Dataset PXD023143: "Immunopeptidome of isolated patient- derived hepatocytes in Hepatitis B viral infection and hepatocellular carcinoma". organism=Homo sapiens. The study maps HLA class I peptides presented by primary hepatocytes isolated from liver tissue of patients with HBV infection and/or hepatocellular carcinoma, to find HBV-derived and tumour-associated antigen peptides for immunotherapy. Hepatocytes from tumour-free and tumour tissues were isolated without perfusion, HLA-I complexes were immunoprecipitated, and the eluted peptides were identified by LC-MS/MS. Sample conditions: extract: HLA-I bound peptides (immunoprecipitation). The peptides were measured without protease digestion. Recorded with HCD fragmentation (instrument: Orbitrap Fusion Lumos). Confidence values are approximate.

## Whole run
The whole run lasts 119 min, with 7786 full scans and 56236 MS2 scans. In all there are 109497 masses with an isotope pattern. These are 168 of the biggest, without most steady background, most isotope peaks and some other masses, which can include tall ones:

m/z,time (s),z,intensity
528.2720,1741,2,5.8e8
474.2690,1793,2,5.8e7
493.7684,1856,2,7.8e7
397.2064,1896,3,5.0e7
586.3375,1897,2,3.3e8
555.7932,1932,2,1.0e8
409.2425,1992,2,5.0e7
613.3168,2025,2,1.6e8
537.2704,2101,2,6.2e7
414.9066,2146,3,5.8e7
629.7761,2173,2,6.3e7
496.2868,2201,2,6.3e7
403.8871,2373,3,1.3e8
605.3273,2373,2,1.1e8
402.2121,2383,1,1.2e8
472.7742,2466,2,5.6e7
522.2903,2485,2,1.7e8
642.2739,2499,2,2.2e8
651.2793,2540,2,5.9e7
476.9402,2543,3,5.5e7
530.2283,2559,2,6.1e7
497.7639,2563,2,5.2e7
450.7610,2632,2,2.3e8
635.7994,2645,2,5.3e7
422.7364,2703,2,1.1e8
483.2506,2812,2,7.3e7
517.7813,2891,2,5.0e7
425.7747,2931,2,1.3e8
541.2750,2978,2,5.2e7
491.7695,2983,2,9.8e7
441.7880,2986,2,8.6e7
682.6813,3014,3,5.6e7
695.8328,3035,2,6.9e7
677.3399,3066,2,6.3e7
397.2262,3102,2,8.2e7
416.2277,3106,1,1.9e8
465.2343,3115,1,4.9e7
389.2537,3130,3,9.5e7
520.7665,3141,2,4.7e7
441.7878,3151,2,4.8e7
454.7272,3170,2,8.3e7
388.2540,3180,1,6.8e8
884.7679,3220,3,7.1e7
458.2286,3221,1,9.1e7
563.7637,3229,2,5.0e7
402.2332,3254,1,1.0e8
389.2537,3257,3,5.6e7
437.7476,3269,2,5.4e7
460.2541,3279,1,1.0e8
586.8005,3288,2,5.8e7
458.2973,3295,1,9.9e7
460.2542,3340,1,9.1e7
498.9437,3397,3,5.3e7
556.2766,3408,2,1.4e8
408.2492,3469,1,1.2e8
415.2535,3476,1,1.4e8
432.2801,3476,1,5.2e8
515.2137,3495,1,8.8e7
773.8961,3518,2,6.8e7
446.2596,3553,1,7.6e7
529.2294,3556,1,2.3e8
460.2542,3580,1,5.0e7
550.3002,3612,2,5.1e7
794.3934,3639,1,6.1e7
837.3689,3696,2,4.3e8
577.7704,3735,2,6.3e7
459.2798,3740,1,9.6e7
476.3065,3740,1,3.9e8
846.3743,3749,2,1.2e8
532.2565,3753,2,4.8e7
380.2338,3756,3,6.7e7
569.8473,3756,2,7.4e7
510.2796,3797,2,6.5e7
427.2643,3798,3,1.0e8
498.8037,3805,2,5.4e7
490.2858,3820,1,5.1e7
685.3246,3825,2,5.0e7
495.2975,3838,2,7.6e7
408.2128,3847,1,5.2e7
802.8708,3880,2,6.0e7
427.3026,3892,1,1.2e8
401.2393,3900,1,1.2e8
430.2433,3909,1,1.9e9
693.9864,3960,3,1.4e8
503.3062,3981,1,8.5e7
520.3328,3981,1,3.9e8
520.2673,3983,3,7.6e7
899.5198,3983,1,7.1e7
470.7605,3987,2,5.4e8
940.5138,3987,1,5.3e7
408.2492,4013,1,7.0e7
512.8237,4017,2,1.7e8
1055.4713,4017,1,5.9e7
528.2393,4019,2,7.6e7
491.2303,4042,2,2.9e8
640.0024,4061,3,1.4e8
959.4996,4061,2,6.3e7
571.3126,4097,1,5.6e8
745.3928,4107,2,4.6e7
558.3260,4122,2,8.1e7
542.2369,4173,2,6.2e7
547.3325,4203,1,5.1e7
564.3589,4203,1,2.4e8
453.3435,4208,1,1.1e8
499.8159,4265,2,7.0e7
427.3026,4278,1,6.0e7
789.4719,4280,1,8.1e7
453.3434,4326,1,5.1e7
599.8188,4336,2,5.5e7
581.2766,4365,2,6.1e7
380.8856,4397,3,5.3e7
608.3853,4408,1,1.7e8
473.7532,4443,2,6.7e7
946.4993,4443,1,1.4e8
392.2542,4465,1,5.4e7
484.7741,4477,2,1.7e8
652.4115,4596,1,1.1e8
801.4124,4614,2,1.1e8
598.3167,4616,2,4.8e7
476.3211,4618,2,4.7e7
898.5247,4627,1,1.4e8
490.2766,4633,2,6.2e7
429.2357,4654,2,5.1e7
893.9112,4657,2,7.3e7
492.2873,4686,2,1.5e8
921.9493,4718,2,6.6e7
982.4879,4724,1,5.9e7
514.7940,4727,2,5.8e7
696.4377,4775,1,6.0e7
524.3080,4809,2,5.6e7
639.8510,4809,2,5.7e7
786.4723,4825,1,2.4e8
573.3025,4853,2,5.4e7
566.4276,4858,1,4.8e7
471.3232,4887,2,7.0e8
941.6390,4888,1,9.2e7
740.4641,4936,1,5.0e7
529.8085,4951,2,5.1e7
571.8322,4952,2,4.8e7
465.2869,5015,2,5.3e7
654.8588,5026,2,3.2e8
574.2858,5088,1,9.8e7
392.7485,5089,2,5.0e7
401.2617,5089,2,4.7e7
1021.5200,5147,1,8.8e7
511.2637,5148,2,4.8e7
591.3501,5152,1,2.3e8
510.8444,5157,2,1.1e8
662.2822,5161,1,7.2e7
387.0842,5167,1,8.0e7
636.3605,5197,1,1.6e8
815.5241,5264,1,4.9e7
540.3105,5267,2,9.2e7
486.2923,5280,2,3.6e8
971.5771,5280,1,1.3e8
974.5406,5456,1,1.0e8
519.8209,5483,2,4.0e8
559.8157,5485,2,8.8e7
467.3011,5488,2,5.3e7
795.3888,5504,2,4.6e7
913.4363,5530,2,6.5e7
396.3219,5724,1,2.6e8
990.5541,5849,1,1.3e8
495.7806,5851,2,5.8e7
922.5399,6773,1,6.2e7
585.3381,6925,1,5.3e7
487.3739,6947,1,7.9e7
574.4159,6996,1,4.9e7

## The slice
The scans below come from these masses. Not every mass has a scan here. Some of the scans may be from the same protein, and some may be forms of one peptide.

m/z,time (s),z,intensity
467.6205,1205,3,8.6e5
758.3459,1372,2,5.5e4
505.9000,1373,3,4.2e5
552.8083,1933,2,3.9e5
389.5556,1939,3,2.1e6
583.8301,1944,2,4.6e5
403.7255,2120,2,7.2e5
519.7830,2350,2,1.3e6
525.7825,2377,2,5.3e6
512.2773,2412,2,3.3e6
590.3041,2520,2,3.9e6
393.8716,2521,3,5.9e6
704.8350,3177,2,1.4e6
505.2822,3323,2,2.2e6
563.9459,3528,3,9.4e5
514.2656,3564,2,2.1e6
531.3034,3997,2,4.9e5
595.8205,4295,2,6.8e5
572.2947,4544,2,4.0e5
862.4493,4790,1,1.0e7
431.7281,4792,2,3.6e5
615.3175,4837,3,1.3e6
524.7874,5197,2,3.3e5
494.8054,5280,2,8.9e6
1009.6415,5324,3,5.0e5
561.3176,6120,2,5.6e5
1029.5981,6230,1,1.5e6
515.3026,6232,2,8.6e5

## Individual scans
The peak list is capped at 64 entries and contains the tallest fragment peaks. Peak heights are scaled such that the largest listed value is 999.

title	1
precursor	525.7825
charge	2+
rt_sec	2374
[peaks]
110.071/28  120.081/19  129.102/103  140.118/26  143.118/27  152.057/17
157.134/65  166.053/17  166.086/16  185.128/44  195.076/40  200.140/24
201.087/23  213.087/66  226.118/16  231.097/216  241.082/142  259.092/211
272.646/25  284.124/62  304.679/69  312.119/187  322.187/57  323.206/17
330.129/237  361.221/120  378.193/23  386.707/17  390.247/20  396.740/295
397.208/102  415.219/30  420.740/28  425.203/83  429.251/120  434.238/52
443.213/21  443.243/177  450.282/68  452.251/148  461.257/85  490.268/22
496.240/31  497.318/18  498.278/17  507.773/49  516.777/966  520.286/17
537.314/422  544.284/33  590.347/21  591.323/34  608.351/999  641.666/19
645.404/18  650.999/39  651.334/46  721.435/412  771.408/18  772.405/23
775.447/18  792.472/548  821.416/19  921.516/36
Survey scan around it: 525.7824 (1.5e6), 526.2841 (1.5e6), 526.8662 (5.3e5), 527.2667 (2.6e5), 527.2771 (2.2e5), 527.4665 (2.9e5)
First choice: EEALASKRF
Probability: 0.99
From: Smoothelin (SMTN, P53814)
Ions assigned:
m/z 166.086: y1+ +F
m/z 322.187: y2+ +R
m/z 450.282: y3+ +K
m/z 537.314: y4+ +S
m/z 608.351: y5+ +A
m/z 304.679: y5++
m/z 721.435: y6+ +L
m/z 361.221: y6++
m/z 792.472: y7+ +A
m/z 396.740: y7++
m/z 921.516: y8+ +E
m/z 461.257: y8++
m/z 259.092: b2+ +EE
m/z 330.129: b3+ +A
m/z 443.213: b4+ +L
m/z 443.243: b8++
m/z 520.286: y4-NH3+
m/z 590.347: y5-H2O+
m/z 591.323: y5-NH3+
m/z 775.447: y7-NH3+
m/z 452.251: y8-H2O++
m/z 241.082: b2-H2O+
m/z 312.119: b3-H2O+
m/z 425.203: b4-H2O+
m/z 496.240: b5-H2O+
m/z 434.238: b8-H2O++
m/z 231.097: a2+
m/z 415.219: a4+
m/z 516.777: prec-H2O++
m/z 157.134: internal-AL-CO
m/z 185.128: internal-AL
m/z 201.087: internal-EA
m/z 120.081: Imm-F

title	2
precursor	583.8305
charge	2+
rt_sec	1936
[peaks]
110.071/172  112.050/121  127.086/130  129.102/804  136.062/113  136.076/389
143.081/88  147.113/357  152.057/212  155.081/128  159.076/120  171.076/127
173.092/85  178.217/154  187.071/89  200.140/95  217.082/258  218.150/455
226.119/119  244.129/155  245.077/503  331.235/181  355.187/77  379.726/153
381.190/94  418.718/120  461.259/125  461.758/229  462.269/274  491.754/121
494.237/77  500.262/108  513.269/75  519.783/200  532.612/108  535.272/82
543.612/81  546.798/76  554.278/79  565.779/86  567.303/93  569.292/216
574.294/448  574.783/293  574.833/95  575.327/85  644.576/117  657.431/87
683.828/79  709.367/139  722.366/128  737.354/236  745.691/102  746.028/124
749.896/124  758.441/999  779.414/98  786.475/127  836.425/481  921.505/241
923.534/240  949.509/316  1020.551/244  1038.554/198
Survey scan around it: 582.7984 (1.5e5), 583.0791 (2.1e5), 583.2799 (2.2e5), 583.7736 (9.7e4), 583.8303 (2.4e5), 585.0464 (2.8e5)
First choice: KDHENIVIAK
Probability: 0.99
From: Protein disulfide-isomerase (P4HB, P07237)
Ions assigned:
m/z 147.113: y1+ +K
m/z 218.150: y2+ +A
m/z 331.235: y3+ +I
m/z 657.431: y6+ +NIV
m/z 786.475: y7+ +E
m/z 923.534: y8+ +H
m/z 462.269: y8++
m/z 1038.554: y9+ +D
m/z 519.783: y9++
m/z 244.129: b2+ +KD
m/z 381.190: b3+ +H
m/z 737.354: b6+ +ENI
m/z 836.425: b7+ +V
m/z 418.718: b7++
m/z 949.509: b8+ +I
m/z 1020.551: b9+ +A
m/z 129.102: y1-H2O+
m/z 200.140: y2-H2O+
m/z 226.119: b2-H2O+
m/z 709.367: a6+
m/z 574.833: prec-H2O++
m/z 494.237: internal-HENI
m/z 110.071: Imm-H

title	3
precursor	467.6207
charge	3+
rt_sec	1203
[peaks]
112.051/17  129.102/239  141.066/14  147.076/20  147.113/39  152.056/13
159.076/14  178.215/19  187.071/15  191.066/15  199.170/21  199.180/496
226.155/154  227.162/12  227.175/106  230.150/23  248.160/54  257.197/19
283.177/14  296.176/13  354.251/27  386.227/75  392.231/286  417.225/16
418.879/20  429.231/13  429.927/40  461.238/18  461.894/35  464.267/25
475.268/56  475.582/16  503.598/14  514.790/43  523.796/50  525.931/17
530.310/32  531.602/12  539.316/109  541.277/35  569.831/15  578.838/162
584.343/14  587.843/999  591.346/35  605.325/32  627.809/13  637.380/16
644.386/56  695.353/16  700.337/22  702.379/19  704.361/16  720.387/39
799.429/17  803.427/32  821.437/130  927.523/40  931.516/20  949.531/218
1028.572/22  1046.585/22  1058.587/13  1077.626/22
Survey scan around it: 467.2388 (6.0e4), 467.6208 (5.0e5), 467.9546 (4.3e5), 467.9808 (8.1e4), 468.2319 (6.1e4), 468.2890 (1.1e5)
First choice: LLPKKTESQKTK
Probability: 0.99
From: Histone H2A.J (H2AJ, Q9BTM1)
Ions assigned:
m/z 147.113: y1+ +K
m/z 248.160: y2+ +T
m/z 591.346: y5+ +SQK
m/z 296.176: y5++
m/z 720.387: y6+ +E
m/z 821.437: y7+ +T
m/z 949.531: y8+ +K
m/z 475.268: y8++
m/z 1077.626: y9+ +K
m/z 539.316: y9++
m/z 587.843: y10++ +P
m/z 392.231: y10+++
m/z 644.386: y11++ +L
m/z 429.927: y11+++
m/z 227.175: b2+ +LL
m/z 129.102: y1-H2O+
m/z 230.150: y2-H2O+
m/z 702.379: y6-H2O+
m/z 803.427: y7-H2O+
m/z 931.516: y8-H2O+
m/z 530.310: y9-H2O++
m/z 578.838: y10-H2O++
m/z 199.180: a2+
m/z 226.155: internal-PK
m/z 257.197: internal-KK
m/z 354.251: internal-PKK
m/z 584.343: internal-PKKTE

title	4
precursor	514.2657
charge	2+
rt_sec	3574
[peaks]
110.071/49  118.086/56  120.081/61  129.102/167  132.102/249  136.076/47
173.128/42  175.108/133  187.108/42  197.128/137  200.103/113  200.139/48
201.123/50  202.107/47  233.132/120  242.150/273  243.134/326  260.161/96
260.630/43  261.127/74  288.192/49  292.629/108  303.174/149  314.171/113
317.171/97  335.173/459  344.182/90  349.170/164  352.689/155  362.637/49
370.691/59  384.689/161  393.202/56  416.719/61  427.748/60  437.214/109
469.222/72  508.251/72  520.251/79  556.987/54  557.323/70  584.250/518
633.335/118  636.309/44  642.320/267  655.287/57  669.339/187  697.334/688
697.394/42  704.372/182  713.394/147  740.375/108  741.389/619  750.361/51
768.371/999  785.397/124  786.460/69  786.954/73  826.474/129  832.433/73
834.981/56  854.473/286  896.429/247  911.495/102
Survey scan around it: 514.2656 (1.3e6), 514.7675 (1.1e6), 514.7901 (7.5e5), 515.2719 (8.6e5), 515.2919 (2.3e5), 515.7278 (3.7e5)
First choice: M(ox)LAHDIAQL
Probability: 0.99
From: EH domain-containing protein 3 (EHD3, Q9NZN3)
Ions assigned:
m/z 132.102: y1+ +L
m/z 260.161: y2+ +Q
m/z 261.127: b2+ +M(ox)L
m/z 469.222: b4+ +AH
m/z 584.250: b5+ +D
m/z 292.629: b5++
m/z 697.334: b6+ +I
m/z 349.170: b6++
m/z 768.371: b7+ +A
m/z 384.689: b7++
m/z 896.429: b8+ +Q
m/z 242.150: y2-H2O+
m/z 243.134: y2-NH3+
m/z 314.171: y3-NH3+
m/z 197.128: b2-CH4SO+
m/z 520.251: b5-CH4SO+
m/z 633.335: b6-CH4SO+
m/z 704.372: b7-CH4SO+
m/z 750.361: b7-H2O+
m/z 832.433: b8-CH4SO+
m/z 233.132: a2+
m/z 669.339: a6+
m/z 740.375: a7+
m/z 200.103: internal-AQ
m/z 437.214: internal-LAHD
m/z 110.071: Imm-H

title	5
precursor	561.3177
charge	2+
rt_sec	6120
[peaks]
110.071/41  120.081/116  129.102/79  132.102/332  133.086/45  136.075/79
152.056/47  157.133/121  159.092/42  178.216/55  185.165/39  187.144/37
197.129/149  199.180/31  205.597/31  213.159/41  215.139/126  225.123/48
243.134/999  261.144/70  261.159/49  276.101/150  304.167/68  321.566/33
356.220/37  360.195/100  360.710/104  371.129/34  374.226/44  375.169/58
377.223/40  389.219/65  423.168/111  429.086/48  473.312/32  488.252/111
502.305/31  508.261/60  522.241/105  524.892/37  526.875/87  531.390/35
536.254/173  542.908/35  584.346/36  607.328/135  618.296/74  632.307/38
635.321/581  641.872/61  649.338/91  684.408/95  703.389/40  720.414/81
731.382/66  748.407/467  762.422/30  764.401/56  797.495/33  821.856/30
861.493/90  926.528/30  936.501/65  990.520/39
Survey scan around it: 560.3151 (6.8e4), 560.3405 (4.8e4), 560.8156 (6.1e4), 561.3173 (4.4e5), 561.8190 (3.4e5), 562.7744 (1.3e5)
First choice: IVM(ox)QFILEL
Probability: 0.99
From: Hsp90 co-chaperone Cdc37 (CDC37, Q16543)
Ions assigned:
m/z 132.102: y1+ +L
m/z 261.144: y2+ +E
m/z 374.226: y3+ +L
m/z 213.159: b2+ +IV
m/z 360.195: b3+ +M(ox)
m/z 488.252: b4+ +Q
m/z 635.321: b5+ +F
m/z 748.407: b6+ +I
m/z 861.493: b7+ +L
m/z 990.520: b8+ +E
m/z 243.134: y2-H2O+
m/z 356.220: y3-H2O+
m/z 618.296: b5-NH3+
m/z 684.408: b6-CH4SO+
m/z 731.382: b6-NH3+
m/z 797.495: b7-CH4SO+
m/z 926.528: b8-CH4SO+
m/z 185.165: a2+
m/z 607.328: a5+
m/z 720.414: a6+
m/z 261.159: internal-FI
m/z 276.101: internal-M(ox)Q
m/z 375.169: internal-VM(ox)Q
m/z 389.219: internal-QFI
m/z 423.168: internal-M(ox)QF
m/z 502.305: internal-QFIL
m/z 522.241: internal-VM(ox)QF
m/z 536.254: internal-M(ox)QFI
m/z 120.081: Imm-F

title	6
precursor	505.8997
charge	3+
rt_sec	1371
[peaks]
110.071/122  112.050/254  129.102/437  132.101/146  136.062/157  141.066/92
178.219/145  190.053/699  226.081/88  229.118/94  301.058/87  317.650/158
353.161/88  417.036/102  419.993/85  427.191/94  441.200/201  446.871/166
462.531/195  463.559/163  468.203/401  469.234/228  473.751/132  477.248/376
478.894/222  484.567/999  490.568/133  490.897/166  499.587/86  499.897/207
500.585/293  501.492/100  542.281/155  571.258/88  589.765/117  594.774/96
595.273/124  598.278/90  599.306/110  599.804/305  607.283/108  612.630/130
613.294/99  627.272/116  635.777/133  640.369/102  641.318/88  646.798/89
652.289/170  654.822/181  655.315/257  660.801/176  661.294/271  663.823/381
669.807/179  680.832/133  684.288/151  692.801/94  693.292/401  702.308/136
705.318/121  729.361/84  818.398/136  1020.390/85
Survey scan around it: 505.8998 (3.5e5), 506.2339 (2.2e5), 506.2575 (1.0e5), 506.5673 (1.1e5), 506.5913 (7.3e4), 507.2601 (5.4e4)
First choice: (ac)-M(ox)ENHKSNNKENI
Probability: 0.99
From: Transmembrane protein 126A (TMEM126A, Q9H061)
Ions assigned:
m/z 132.101: y1+ +I
m/z 818.398: y7+
m/z 473.751: y8++ +K
m/z 542.281: y9++ +H
m/z 599.306: y10++ +N
m/z 663.823: y11++ +E
m/z 190.053: b1+ +(ac)-M(ox)
m/z 571.258: b9++
m/z 635.777: b10++ +E
m/z 692.801: b11++ +N
m/z 229.118: y2-NH3+
m/z 654.822: y11-H2O++
m/z 655.315: y11-NH3++
m/z 627.272: b10-NH3++
m/z 684.288: b11-NH3++
m/z 484.567: prec-CH4SO+++
m/z 499.897: prec-H2O+++
m/z 110.071: Imm-H

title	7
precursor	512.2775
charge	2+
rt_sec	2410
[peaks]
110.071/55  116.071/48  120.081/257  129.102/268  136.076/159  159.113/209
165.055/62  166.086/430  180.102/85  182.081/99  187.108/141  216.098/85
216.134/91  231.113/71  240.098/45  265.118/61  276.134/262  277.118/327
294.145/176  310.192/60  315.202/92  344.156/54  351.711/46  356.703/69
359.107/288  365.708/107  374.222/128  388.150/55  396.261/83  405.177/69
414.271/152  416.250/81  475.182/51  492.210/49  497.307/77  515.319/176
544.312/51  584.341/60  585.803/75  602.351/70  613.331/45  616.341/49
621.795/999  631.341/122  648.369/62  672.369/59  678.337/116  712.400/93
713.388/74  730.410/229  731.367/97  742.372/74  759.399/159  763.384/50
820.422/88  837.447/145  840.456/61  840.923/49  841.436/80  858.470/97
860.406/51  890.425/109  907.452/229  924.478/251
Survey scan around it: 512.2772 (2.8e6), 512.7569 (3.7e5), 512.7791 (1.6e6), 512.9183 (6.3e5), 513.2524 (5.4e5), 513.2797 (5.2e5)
First choice: VSKVTSQQF
Probability: 0.99
From: Tetratricopeptide repeat protein 33 (TTC33, Q6PID6)
Ions assigned:
m/z 166.086: y1+ +F
m/z 294.145: y2+ +Q
m/z 837.447: y7+
m/z 924.478: y8+ +S
m/z 187.108: b2+ +VS
m/z 315.202: b3+ +K
m/z 414.271: b4+ +V
m/z 515.319: b5+ +T
m/z 602.351: b6+ +S
m/z 730.410: b7+ +Q
m/z 365.708: b7++
m/z 858.470: b8+ +Q
m/z 276.134: y2-H2O+
m/z 277.118: y2-NH3+
m/z 405.177: y3-NH3+
m/z 492.210: y4-NH3+
m/z 820.422: y7-NH3+
m/z 907.452: y8-NH3+
m/z 396.261: b4-H2O+
m/z 497.307: b5-H2O+
m/z 584.341: b6-H2O+
m/z 712.400: b7-H2O+
m/z 713.388: b7-NH3+
m/z 356.703: b7-H2O++
m/z 840.456: b8-H2O+
m/z 841.436: b8-NH3+
m/z 159.113: a2+
m/z 216.098: internal-SQ
m/z 216.134: internal-SK
m/z 344.156: internal-SQQ
m/z 416.250: internal-SKVT
m/z 120.081: Imm-F

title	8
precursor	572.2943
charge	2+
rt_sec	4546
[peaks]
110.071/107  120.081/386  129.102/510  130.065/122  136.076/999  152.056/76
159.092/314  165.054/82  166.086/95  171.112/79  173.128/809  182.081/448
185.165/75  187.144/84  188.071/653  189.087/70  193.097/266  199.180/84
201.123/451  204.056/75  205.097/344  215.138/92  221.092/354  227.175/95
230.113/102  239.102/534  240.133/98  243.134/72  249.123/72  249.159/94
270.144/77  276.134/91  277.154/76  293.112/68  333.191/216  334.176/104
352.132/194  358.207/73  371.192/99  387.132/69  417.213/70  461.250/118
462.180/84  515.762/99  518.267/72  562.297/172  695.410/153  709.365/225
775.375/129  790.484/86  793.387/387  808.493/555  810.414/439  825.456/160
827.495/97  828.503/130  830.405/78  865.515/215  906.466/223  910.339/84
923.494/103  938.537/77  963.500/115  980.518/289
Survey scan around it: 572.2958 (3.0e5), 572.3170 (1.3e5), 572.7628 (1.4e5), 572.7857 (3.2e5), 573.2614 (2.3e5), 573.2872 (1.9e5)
First choice: YGLTFTQKW
Probability: 0.99
From: Non-selective voltage-gated ion channel VDAC3 (VDAC3, Q9Y277)
Ions assigned:
m/z 205.097: y1+ +W
m/z 333.191: y2+ +K
m/z 461.250: y3+ +Q
m/z 562.297: y4+ +T
m/z 709.365: y5+ +F
m/z 810.414: y6+ +T
m/z 923.494: y7+ +L
m/z 980.518: y8+ +G
m/z 221.092: b2+ +YG
m/z 334.176: b3+ +L
m/z 906.466: y7-NH3+
m/z 963.500: y8-NH3+
m/z 417.213: b4-H2O+
m/z 793.387: b7-H2O+
m/z 193.097: a2+
m/z 358.207: internal-TQK
m/z 120.081: Imm-F
m/z 136.076: Imm-Y
m/z 159.092: Imm-W

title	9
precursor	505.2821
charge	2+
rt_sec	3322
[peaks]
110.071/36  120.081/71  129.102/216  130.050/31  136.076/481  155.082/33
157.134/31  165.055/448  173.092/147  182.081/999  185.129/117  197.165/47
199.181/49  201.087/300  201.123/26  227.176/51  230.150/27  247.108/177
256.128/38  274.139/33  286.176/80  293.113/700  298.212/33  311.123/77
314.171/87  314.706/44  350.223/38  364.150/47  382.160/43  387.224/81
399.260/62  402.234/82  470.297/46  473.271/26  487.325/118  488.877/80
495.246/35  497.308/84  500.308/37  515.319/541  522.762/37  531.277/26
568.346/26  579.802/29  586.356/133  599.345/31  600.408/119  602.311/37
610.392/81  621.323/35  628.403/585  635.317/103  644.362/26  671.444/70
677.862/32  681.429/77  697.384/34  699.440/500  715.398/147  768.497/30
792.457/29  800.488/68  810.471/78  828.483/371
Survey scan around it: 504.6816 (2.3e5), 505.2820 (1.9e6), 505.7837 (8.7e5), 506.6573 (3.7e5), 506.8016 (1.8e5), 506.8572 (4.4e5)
First choice: KTTAIIAEY
Probability: 0.99
From: Rab GTPase-activating protein 1-like, isoform 10 (RABGAP1L, B7ZAP0)
Ions assigned:
m/z 182.081: y1+ +Y
m/z 311.123: y2+ +E
m/z 382.160: y3+ +A
m/z 495.246: y4+ +I
m/z 230.150: b2+ +KT
m/z 402.234: b4+ +TA
m/z 515.319: b5+ +I
m/z 628.403: b6+ +I
m/z 314.706: b6++
m/z 699.440: b7+ +A
m/z 350.223: b7++
m/z 828.483: b8+ +E
m/z 293.113: y2-H2O+
m/z 364.150: y3-H2O+
m/z 314.171: b3-NH3+
m/z 497.308: b5-H2O+
m/z 610.392: b6-H2O+
m/z 681.429: b7-H2O+
m/z 810.471: b8-H2O+
m/z 487.325: a5+
m/z 600.408: a6+
m/z 671.444: a7+
m/z 800.488: a8+
m/z 155.082: internal-TA-H2O
m/z 157.134: internal-AI-CO
m/z 173.092: internal-TA
m/z 185.129: internal-AI
m/z 199.181: internal-II-CO
m/z 201.087: internal-AE
m/z 227.176: internal-II
m/z 256.128: internal-TTA-H2O
m/z 274.139: internal-TTA
m/z 286.176: internal-TAI
m/z 298.212: internal-AII
m/z 387.224: internal-TTAI
m/z 399.260: internal-TAII
m/z 136.076: Imm-Y

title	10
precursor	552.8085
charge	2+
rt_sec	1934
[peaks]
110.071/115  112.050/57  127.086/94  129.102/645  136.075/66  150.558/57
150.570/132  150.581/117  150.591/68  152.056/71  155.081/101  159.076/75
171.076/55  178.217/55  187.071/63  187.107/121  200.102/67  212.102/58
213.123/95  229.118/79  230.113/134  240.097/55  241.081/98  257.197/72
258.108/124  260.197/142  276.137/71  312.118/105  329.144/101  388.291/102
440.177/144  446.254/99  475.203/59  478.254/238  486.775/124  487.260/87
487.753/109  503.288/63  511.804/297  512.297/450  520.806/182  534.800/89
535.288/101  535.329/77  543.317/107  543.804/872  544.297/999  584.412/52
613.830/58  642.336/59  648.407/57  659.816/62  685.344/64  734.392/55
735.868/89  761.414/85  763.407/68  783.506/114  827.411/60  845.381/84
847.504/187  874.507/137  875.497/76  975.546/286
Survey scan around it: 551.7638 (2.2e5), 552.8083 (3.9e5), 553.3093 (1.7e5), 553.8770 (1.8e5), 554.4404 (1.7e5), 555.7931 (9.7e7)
First choice: QEAQIM(ox)KKL
Probability: 0.99
From: Tyrosine-protein kinase Yes (YES1, P07947)
Ions assigned:
m/z 260.197: y2+ +KL
m/z 388.291: y3+ +K
m/z 535.329: y4+ +M(ox)
m/z 648.407: y5+ +I
m/z 847.504: y7+ +AQ
m/z 258.108: b2+ +QE
m/z 329.144: b3+ +A
m/z 487.260: b8++
m/z 584.412: y5-CH4SO+
m/z 783.506: y7-CH4SO+
m/z 240.097: b2-H2O+
m/z 241.081: b2-NH3+
m/z 312.118: b3-NH3+
m/z 440.177: b4-NH3+
m/z 827.411: b7-H2O+
m/z 478.254: b8-H2O++
m/z 230.113: a2+
m/z 520.806: prec-CH4SO++
m/z 543.804: prec-H2O++
m/z 544.297: prec-NH3++
m/z 200.102: internal-AQ
m/z 257.197: internal-KK
m/z 276.137: internal-M(ox)K

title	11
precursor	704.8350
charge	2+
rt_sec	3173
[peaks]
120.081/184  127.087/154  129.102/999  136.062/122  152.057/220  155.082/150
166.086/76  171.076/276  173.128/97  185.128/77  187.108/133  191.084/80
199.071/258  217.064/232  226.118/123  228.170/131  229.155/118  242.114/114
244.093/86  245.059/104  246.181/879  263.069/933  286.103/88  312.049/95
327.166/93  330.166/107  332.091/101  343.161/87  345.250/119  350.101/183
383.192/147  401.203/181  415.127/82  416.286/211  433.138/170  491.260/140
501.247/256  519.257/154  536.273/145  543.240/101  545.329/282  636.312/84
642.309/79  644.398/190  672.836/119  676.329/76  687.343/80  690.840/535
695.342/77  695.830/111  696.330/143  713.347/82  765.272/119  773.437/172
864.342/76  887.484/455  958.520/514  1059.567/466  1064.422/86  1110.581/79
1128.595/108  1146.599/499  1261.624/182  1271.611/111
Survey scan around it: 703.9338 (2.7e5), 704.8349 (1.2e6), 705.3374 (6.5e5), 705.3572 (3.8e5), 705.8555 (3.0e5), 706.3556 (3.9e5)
First choice: M(ox)DSTANEVEAVKV
Probability: 0.99
From: Protein disulfide-isomerase (P4HB, P07237)
Ions assigned:
m/z 246.181: y2+ +KV
m/z 345.250: y3+ +V
m/z 416.286: y4+ +A
m/z 545.329: y5+ +E
m/z 644.398: y6+ +V
m/z 773.437: y7+ +E
m/z 887.484: y8+ +N
m/z 958.520: y9+ +A
m/z 1059.567: y10+ +T
m/z 1146.599: y11+ +S
m/z 1261.624: y12+ +D
m/z 263.069: b2+ +M(ox)D
m/z 350.101: b3+ +S
m/z 765.272: b7+
m/z 864.342: b8+ +V
m/z 1064.422: b10+ +EA
m/z 228.170: y2-H2O+
m/z 229.155: y2-NH3+
m/z 1128.595: y11-H2O+
m/z 199.071: b2-CH4SO+
m/z 245.059: b2-H2O+
m/z 286.103: b3-CH4SO+
m/z 332.091: b3-H2O+
m/z 433.138: b4-H2O+
m/z 672.836: prec-CH4SO++
m/z 695.830: prec-H2O++
m/z 244.093: internal-NE
m/z 343.161: internal-NEV
m/z 696.330: prec-H2O++ M+1

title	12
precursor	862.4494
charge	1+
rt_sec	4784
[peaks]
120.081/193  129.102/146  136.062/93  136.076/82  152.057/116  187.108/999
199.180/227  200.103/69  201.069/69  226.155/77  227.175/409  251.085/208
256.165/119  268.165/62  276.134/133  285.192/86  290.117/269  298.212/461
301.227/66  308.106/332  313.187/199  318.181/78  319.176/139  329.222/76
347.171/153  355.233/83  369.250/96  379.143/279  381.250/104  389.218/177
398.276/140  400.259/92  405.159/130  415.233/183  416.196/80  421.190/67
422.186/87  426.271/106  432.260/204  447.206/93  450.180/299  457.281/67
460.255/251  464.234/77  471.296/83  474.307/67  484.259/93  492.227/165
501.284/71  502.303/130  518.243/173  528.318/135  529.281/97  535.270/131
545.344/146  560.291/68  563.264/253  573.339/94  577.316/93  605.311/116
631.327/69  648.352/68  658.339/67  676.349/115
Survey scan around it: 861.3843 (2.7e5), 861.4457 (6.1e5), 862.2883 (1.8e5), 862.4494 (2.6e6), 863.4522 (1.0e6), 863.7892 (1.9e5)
First choice: LLAAGFCPA
Probability: 0.99
From: Alpha-1-antichymotrypsin (SERPINA3, P01011)
Ions assigned:
m/z 187.108: y2+ +PA
m/z 290.117: y3+ +C
m/z 227.175: b2+ +LL
m/z 298.212: b3+ +A
m/z 369.250: b4+ +A
m/z 426.271: b5+ +G
m/z 573.339: b6+ +F
m/z 676.349: b7+ +C
m/z 658.339: b7-H2O+
m/z 199.180: a2+
m/z 398.276: a5+
m/z 545.344: a6+
m/z 648.352: a7+
m/z 200.103: internal-AAG
m/z 256.165: internal-LAA
m/z 276.134: internal-AGF
m/z 308.106: internal-GFC
m/z 313.187: internal-LAAG
m/z 347.171: internal-AAGF
m/z 379.143: internal-AGFC
m/z 405.159: internal-GFCP
m/z 120.081: Imm-F

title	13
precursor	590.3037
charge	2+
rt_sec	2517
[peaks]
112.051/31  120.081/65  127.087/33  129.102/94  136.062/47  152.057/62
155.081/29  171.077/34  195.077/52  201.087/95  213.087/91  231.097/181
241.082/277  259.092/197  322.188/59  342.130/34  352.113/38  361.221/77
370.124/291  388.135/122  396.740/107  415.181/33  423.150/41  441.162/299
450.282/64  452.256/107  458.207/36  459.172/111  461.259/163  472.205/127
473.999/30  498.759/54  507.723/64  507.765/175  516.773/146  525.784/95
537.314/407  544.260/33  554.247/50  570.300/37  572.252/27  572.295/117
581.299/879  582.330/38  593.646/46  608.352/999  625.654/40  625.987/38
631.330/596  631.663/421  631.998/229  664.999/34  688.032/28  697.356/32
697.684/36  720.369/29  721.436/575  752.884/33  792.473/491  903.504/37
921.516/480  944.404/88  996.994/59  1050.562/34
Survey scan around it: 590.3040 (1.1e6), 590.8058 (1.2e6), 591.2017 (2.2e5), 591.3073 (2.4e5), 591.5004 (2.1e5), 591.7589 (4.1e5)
Compared with scan 1, this peptide measures about 129.04 Da heavier. The peaks in common include that scan's y4+, y5+, y6+, y6++, y7+, y7++, y8+ and y8++. Moved by the same mass, divided by the ion's charge: scan 1's b3+ to 459.172 (b4+ here), b4+ to 572.252 (b5+ here), b8++ to 507.765 (b9++ here).
First choice: EEEALASKRF
Probability: 0.99
From: Smoothelin (SMTN, P53814)
Ions assigned:
m/z 322.188: y2+ +RF
m/z 450.282: y3+ +K
m/z 537.314: y4+ +S
m/z 608.352: y5+ +A
m/z 721.436: y6+ +L
m/z 361.221: y6++
m/z 792.473: y7+ +A
m/z 396.740: y7++
m/z 921.516: y8+ +E
m/z 461.259: y8++
m/z 1050.562: y9+ +E
m/z 525.784: y9++
m/z 259.092: b2+ +EE
m/z 388.135: b3+ +E
m/z 459.172: b4+ +A
m/z 572.252: b5+ +L
m/z 507.765: b9++
m/z 903.504: y8-H2O+
m/z 452.256: y8-H2O++
m/z 516.773: y9-H2O++
m/z 241.082: b2-H2O+
m/z 370.124: b3-H2O+
m/z 441.162: b4-H2O+
m/z 554.247: b5-H2O+
m/z 498.759: b9-H2O++
m/z 231.097: a2+
m/z 544.260: a5+
m/z 581.299: prec-H2O++
m/z 201.087: internal-EA
m/z 120.081: Imm-F

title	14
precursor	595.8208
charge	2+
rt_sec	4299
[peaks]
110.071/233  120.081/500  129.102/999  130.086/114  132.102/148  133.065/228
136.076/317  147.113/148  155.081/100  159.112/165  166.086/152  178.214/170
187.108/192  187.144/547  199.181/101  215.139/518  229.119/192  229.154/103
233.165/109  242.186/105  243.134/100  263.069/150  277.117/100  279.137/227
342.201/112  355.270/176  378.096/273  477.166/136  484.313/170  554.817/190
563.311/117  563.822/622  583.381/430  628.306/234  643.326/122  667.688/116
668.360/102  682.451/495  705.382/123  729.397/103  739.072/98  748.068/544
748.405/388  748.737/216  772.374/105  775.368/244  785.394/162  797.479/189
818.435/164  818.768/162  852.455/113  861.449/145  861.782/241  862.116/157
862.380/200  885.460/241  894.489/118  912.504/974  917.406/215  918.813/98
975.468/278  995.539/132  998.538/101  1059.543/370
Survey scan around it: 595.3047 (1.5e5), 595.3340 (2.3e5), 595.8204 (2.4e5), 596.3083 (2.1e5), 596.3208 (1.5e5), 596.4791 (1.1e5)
First choice: KLLEVVDDM(ox)L
Probability: 0.99
From: EH domain-containing protein 3 (EHD3, Q9NZN3)
Ions assigned:
m/z 132.102: y1+ +L
m/z 279.137: y2+ +M(ox)
m/z 242.186: b2+ +KL
m/z 355.270: b3+ +L
m/z 484.313: b4+ +E
m/z 583.381: b5+ +V
m/z 682.451: b6+ +V
m/z 797.479: b7+ +D
m/z 912.504: b8+ +D
m/z 1059.543: b9+ +M(ox)
m/z 215.139: y2-CH4SO+
m/z 643.326: y6-CH4SO+
m/z 772.374: y7-CH4SO+
m/z 885.460: y8-CH4SO+
m/z 998.538: y9-CH4SO+
m/z 894.489: b8-H2O+
m/z 995.539: b9-CH4SO+
m/z 563.822: prec-CH4SO++
m/z 342.201: internal-LEV
m/z 378.096: internal-DDM(ox)
m/z 477.166: internal-VDDM(ox)

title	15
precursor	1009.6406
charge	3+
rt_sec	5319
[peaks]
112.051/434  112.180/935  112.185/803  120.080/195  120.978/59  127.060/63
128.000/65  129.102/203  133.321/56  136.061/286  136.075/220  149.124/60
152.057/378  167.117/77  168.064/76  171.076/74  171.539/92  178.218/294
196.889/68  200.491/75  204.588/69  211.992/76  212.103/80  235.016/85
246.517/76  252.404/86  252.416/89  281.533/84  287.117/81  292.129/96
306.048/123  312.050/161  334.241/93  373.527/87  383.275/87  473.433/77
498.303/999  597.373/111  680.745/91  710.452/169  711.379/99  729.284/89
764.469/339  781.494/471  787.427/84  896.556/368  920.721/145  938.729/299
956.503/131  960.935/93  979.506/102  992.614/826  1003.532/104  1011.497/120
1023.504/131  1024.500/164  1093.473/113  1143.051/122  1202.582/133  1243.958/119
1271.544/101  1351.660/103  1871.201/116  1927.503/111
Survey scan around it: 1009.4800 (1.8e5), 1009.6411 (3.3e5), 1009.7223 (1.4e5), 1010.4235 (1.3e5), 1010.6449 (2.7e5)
First choice: not identified

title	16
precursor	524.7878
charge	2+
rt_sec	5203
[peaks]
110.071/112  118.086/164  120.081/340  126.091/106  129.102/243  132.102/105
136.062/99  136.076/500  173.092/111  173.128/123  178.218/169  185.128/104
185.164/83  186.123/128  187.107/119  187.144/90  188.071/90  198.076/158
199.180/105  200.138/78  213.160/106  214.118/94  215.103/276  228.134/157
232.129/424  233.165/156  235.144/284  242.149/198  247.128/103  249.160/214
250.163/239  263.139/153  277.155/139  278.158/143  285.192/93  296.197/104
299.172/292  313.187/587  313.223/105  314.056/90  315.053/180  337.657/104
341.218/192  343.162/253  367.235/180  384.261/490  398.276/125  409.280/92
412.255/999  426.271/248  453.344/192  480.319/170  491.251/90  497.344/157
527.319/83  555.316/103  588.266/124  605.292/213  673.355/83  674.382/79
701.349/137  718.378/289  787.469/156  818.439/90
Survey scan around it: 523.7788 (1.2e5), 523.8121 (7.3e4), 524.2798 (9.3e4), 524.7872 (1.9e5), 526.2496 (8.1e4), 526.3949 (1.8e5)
First choice: YVLDNLVNV
Probability: 0.99
From: Acetyl-CoA carboxylase 1 (ACACA, Q13085)
Ions assigned:
m/z 118.086: y1+ +V
m/z 232.129: y2+ +N
m/z 673.355: y6+
m/z 263.139: b2+ +YV
m/z 491.251: b4+ +LD
m/z 605.292: b5+ +N
m/z 718.378: b6+ +L
m/z 214.118: y2-H2O+
m/z 215.103: y2-NH3+
m/z 313.187: y3-H2O+
m/z 426.271: y4-H2O+
m/z 588.266: b5-NH3+
m/z 701.349: b6-NH3+
m/z 235.144: a2+
m/z 343.162: internal-LDN
m/z 136.076: Imm-Y

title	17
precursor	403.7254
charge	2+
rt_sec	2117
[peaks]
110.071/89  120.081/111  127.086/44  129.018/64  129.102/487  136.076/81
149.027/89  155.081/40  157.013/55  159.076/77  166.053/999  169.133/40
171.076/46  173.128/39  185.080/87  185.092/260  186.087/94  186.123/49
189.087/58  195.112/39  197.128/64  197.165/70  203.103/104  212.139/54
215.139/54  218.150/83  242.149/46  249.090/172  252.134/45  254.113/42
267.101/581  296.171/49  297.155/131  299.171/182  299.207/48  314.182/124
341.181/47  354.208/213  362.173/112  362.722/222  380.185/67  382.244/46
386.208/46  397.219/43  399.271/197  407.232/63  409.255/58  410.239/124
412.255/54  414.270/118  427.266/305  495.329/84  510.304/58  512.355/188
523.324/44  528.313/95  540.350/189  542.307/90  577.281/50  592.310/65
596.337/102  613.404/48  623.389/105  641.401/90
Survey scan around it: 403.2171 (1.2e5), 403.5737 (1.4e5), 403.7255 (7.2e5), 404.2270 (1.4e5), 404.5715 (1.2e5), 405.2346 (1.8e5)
First choice: unidentified

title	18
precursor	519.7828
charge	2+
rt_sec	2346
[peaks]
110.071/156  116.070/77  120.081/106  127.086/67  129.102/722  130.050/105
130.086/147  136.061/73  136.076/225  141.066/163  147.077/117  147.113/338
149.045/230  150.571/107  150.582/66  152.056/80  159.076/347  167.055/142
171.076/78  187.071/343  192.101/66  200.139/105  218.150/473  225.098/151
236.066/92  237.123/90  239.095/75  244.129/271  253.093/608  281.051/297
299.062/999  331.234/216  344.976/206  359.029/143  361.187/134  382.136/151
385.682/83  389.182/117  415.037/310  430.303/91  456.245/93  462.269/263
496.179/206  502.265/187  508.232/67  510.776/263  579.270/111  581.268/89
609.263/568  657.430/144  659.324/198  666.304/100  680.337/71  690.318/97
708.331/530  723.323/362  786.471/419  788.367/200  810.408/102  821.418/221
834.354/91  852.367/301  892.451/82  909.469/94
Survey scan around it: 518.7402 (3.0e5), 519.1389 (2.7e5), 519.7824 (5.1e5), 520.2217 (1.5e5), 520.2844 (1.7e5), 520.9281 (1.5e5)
Against scan 2, the neutral mass is about 128.10 Da lighter. Recurring here: that scan's y1+, y2+, y3+, y6+, y7+ and y8++. Moved by the same mass: scan 2's b3+ to 253.093 (b2+ here), b6+ to 609.263 (b5+ here), b7+ to 708.331 (b6+ here), b8+ to 821.418 (b7+ here), b9+ to 892.451 (b8+ here).
First choice: DHENIVIAK
Probability: 0.99
From: Protein disulfide-isomerase (P4HB, P07237)
Ions assigned:
m/z 147.113: y1+ +K
m/z 218.150: y2+ +A
m/z 331.234: y3+ +I
m/z 430.303: y4+ +V
m/z 657.430: y6+ +NI
m/z 786.471: y7+ +E
m/z 462.269: y8++ +H
m/z 253.093: b2+ +DH
m/z 382.136: b3+ +E
m/z 496.179: b4+ +N
m/z 609.263: b5+ +I
m/z 708.331: b6+ +V
m/z 821.418: b7+ +I
m/z 892.451: b8+ +A
m/z 129.102: y1-H2O+
m/z 130.086: y1-NH3+
m/z 200.139: y2-H2O+
m/z 690.318: b6-H2O+
m/z 225.098: a2+
m/z 581.268: a5+
m/z 680.337: a6+
m/z 510.776: prec-H2O++
m/z 456.245: internal-ENIV
m/z 110.071: Imm-H
Probable second peptide in the scan: GEEGSARM(ox)W, 2+, precursor 519.72. Ions: b2+ 187.071, y3+ 508.232, y4+ 579.270, y5+ 666.304, y6+ 723.323, y7+ 852.367

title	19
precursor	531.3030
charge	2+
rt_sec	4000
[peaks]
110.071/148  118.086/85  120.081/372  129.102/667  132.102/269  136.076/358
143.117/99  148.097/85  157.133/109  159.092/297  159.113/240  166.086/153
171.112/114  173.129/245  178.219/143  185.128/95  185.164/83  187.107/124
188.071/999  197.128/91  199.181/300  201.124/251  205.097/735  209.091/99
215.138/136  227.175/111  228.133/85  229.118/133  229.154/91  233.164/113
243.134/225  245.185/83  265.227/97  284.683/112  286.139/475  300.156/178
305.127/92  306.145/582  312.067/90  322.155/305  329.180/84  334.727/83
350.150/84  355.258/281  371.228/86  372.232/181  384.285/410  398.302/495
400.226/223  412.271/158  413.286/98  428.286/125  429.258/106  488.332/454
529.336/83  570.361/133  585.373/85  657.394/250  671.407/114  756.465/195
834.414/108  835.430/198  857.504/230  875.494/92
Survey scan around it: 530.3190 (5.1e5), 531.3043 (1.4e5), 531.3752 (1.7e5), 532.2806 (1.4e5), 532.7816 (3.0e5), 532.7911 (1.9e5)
First choice: SVKITQVTW
Probability: 0.99
From: Nectin-1 (NECTIN1, Q15223)
Ions assigned:
m/z 205.097: y1+ +W
m/z 306.145: y2+ +T
m/z 875.494: y7+
m/z 187.107: b2+ +SV
m/z 428.286: b4+ +KI
m/z 529.336: b5+ +T
m/z 657.394: b6+ +Q
m/z 756.465: b7+ +V
m/z 857.504: b8+ +T
m/z 429.258: b8++
m/z 159.113: a2+
m/z 329.180: internal-TQV
m/z 159.092: Imm-W

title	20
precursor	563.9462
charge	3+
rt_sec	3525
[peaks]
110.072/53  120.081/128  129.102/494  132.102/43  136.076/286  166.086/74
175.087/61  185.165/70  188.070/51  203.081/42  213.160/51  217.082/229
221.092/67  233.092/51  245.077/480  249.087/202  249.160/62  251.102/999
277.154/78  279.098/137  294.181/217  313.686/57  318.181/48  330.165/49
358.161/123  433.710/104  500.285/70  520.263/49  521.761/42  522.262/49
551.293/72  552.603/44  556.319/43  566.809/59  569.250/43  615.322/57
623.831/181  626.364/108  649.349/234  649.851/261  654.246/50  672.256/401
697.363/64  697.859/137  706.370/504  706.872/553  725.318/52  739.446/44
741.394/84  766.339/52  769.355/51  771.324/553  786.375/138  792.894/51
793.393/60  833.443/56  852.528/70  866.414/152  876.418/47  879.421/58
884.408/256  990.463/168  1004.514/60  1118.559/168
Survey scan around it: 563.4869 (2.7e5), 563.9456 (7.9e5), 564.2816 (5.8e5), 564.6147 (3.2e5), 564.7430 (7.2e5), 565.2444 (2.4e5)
First choice: DYNGERTLDGFKKF
Probability: 0.99
From: Protein disulfide-isomerase (P4HB, P07237)
Ions assigned:
m/z 166.086: y1+ +F
m/z 294.181: y2+ +K
m/z 626.364: y5+ +GFK
m/z 313.686: y5++
m/z 741.394: y6+ +D
m/z 556.319: y9++ +RTL
m/z 649.349: y11++ +GE
m/z 706.370: y12++ +N
m/z 279.098: b2+ +DY
m/z 277.154: y2-NH3+
m/z 697.363: y12-H2O++
m/z 697.859: y12-NH3++
m/z 251.102: a2+
m/z 330.165: internal-TLD
m/z 500.285: internal-ERTL
m/z 120.081: Imm-F
m/z 136.076: Imm-Y
m/z 649.851: y11++ M+1
m/z 706.872: y12++ M+1

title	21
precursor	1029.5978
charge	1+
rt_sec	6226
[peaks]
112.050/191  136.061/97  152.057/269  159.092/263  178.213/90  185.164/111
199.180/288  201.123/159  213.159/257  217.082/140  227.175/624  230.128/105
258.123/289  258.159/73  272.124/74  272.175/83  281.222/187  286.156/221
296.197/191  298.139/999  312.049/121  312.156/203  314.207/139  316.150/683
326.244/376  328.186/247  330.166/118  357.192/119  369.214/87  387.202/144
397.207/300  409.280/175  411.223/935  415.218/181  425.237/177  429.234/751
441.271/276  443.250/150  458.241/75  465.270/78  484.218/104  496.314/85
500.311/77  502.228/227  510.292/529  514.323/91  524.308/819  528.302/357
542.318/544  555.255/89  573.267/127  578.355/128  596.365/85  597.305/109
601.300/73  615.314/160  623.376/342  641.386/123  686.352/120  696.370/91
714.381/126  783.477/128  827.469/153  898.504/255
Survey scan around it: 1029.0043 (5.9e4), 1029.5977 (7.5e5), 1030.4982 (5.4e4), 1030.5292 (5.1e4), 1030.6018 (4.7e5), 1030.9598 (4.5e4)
First choice: ILVDTVWAL
Probability: 0.99
From: Importin subunit alpha-3 (KPNA4, O00629) (or a close relative)
Ions assigned:
m/z 227.175: b2+ +IL
m/z 326.244: b3+ +V
m/z 441.271: b4+ +D
m/z 542.318: b5+ +T
m/z 641.386: b6+ +V
m/z 827.469: b7+ +W
m/z 898.504: b8+ +A
m/z 686.352: y6-H2O+
m/z 524.308: b5-H2O+
m/z 623.376: b6-H2O+
m/z 199.180: a2+
m/z 514.323: a5+
m/z 298.139: internal-VDT-H2O
m/z 316.150: internal-VDT
m/z 328.186: internal-LVD
m/z 357.192: internal-VWA
m/z 387.202: internal-TVW
m/z 415.218: internal-VDTV
m/z 429.234: internal-LVDT
m/z 458.241: internal-TVWA
m/z 502.228: internal-DTVW
m/z 159.092: Imm-W

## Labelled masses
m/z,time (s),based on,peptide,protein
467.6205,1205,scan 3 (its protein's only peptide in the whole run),LLPKKTESQKTK,H2AJ (rests on one peptide)
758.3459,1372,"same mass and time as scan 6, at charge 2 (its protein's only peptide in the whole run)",(ac)-M(ox)ENHKSNNKENI,TMEM126A (rests on one peptide)
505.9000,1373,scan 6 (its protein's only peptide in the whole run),(ac)-M(ox)ENHKSNNKENI,TMEM126A (rests on one peptide)
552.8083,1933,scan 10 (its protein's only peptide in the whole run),QEAQIM(ox)KKL,YES1 (rests on one peptide)
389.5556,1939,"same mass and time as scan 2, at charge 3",KDHENIVIAK,P4HB
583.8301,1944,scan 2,KDHENIVIAK,P4HB
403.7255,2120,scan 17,unknown,-
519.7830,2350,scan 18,DHENIVIAK,P4HB
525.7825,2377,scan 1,EEALASKRF,SMTN
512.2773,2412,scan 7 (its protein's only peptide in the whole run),VSKVTSQQF,TTC33 (rests on one peptide)
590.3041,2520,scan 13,EEEALASKRF,SMTN
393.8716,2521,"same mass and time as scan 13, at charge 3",EEEALASKRF,SMTN
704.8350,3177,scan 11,M(ox)DSTANEVEAVKV,P4HB
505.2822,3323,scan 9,KTTAIIAEY,RABGAP1L
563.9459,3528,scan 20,DYNGERTLDGFKKF,P4HB
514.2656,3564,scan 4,M(ox)LAHDIAQL,EHD3
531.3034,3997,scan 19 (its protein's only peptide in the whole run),SVKITQVTW,NECTIN1 (rests on one peptide)
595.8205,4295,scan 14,KLLEVVDDM(ox)L,EHD3
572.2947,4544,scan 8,YGLTFTQKW,VDAC3
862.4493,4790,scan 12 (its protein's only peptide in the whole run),LLAAGFCPA,SERPINA3 (rests on one peptide)
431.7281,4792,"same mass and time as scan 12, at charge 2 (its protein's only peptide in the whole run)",LLAAGFCPA,SERPINA3 (rests on one peptide)
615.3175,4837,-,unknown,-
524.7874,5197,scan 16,YVLDNLVNV,ACACA
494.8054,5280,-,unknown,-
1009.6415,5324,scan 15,unknown,-
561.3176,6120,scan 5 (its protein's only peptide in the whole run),IVM(ox)QFILEL,CDC37 (rests on one peptide)
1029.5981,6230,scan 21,ILVDTVWAL,KPNA4 (or a close relative)
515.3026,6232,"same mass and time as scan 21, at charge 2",ILVDTVWAL,KPNA4 (or a close relative)

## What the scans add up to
- Scans 1 and 13: 2 peptides of Smoothelin (SMTN, P53814). These scans cover residues 45-54 of its 917 residues.
- Scans 2, 11, 18 and 20: 4 peptides of Protein disulfide-isomerase (P4HB, P07237). These scans cover residues 415-437 and 456-469 of its 508 residues.
- Scans 4 and 14: 2 peptides of EH domain-containing protein 3 (EHD3, Q9NZN3). These scans cover residues 377-393 of its 535 residues.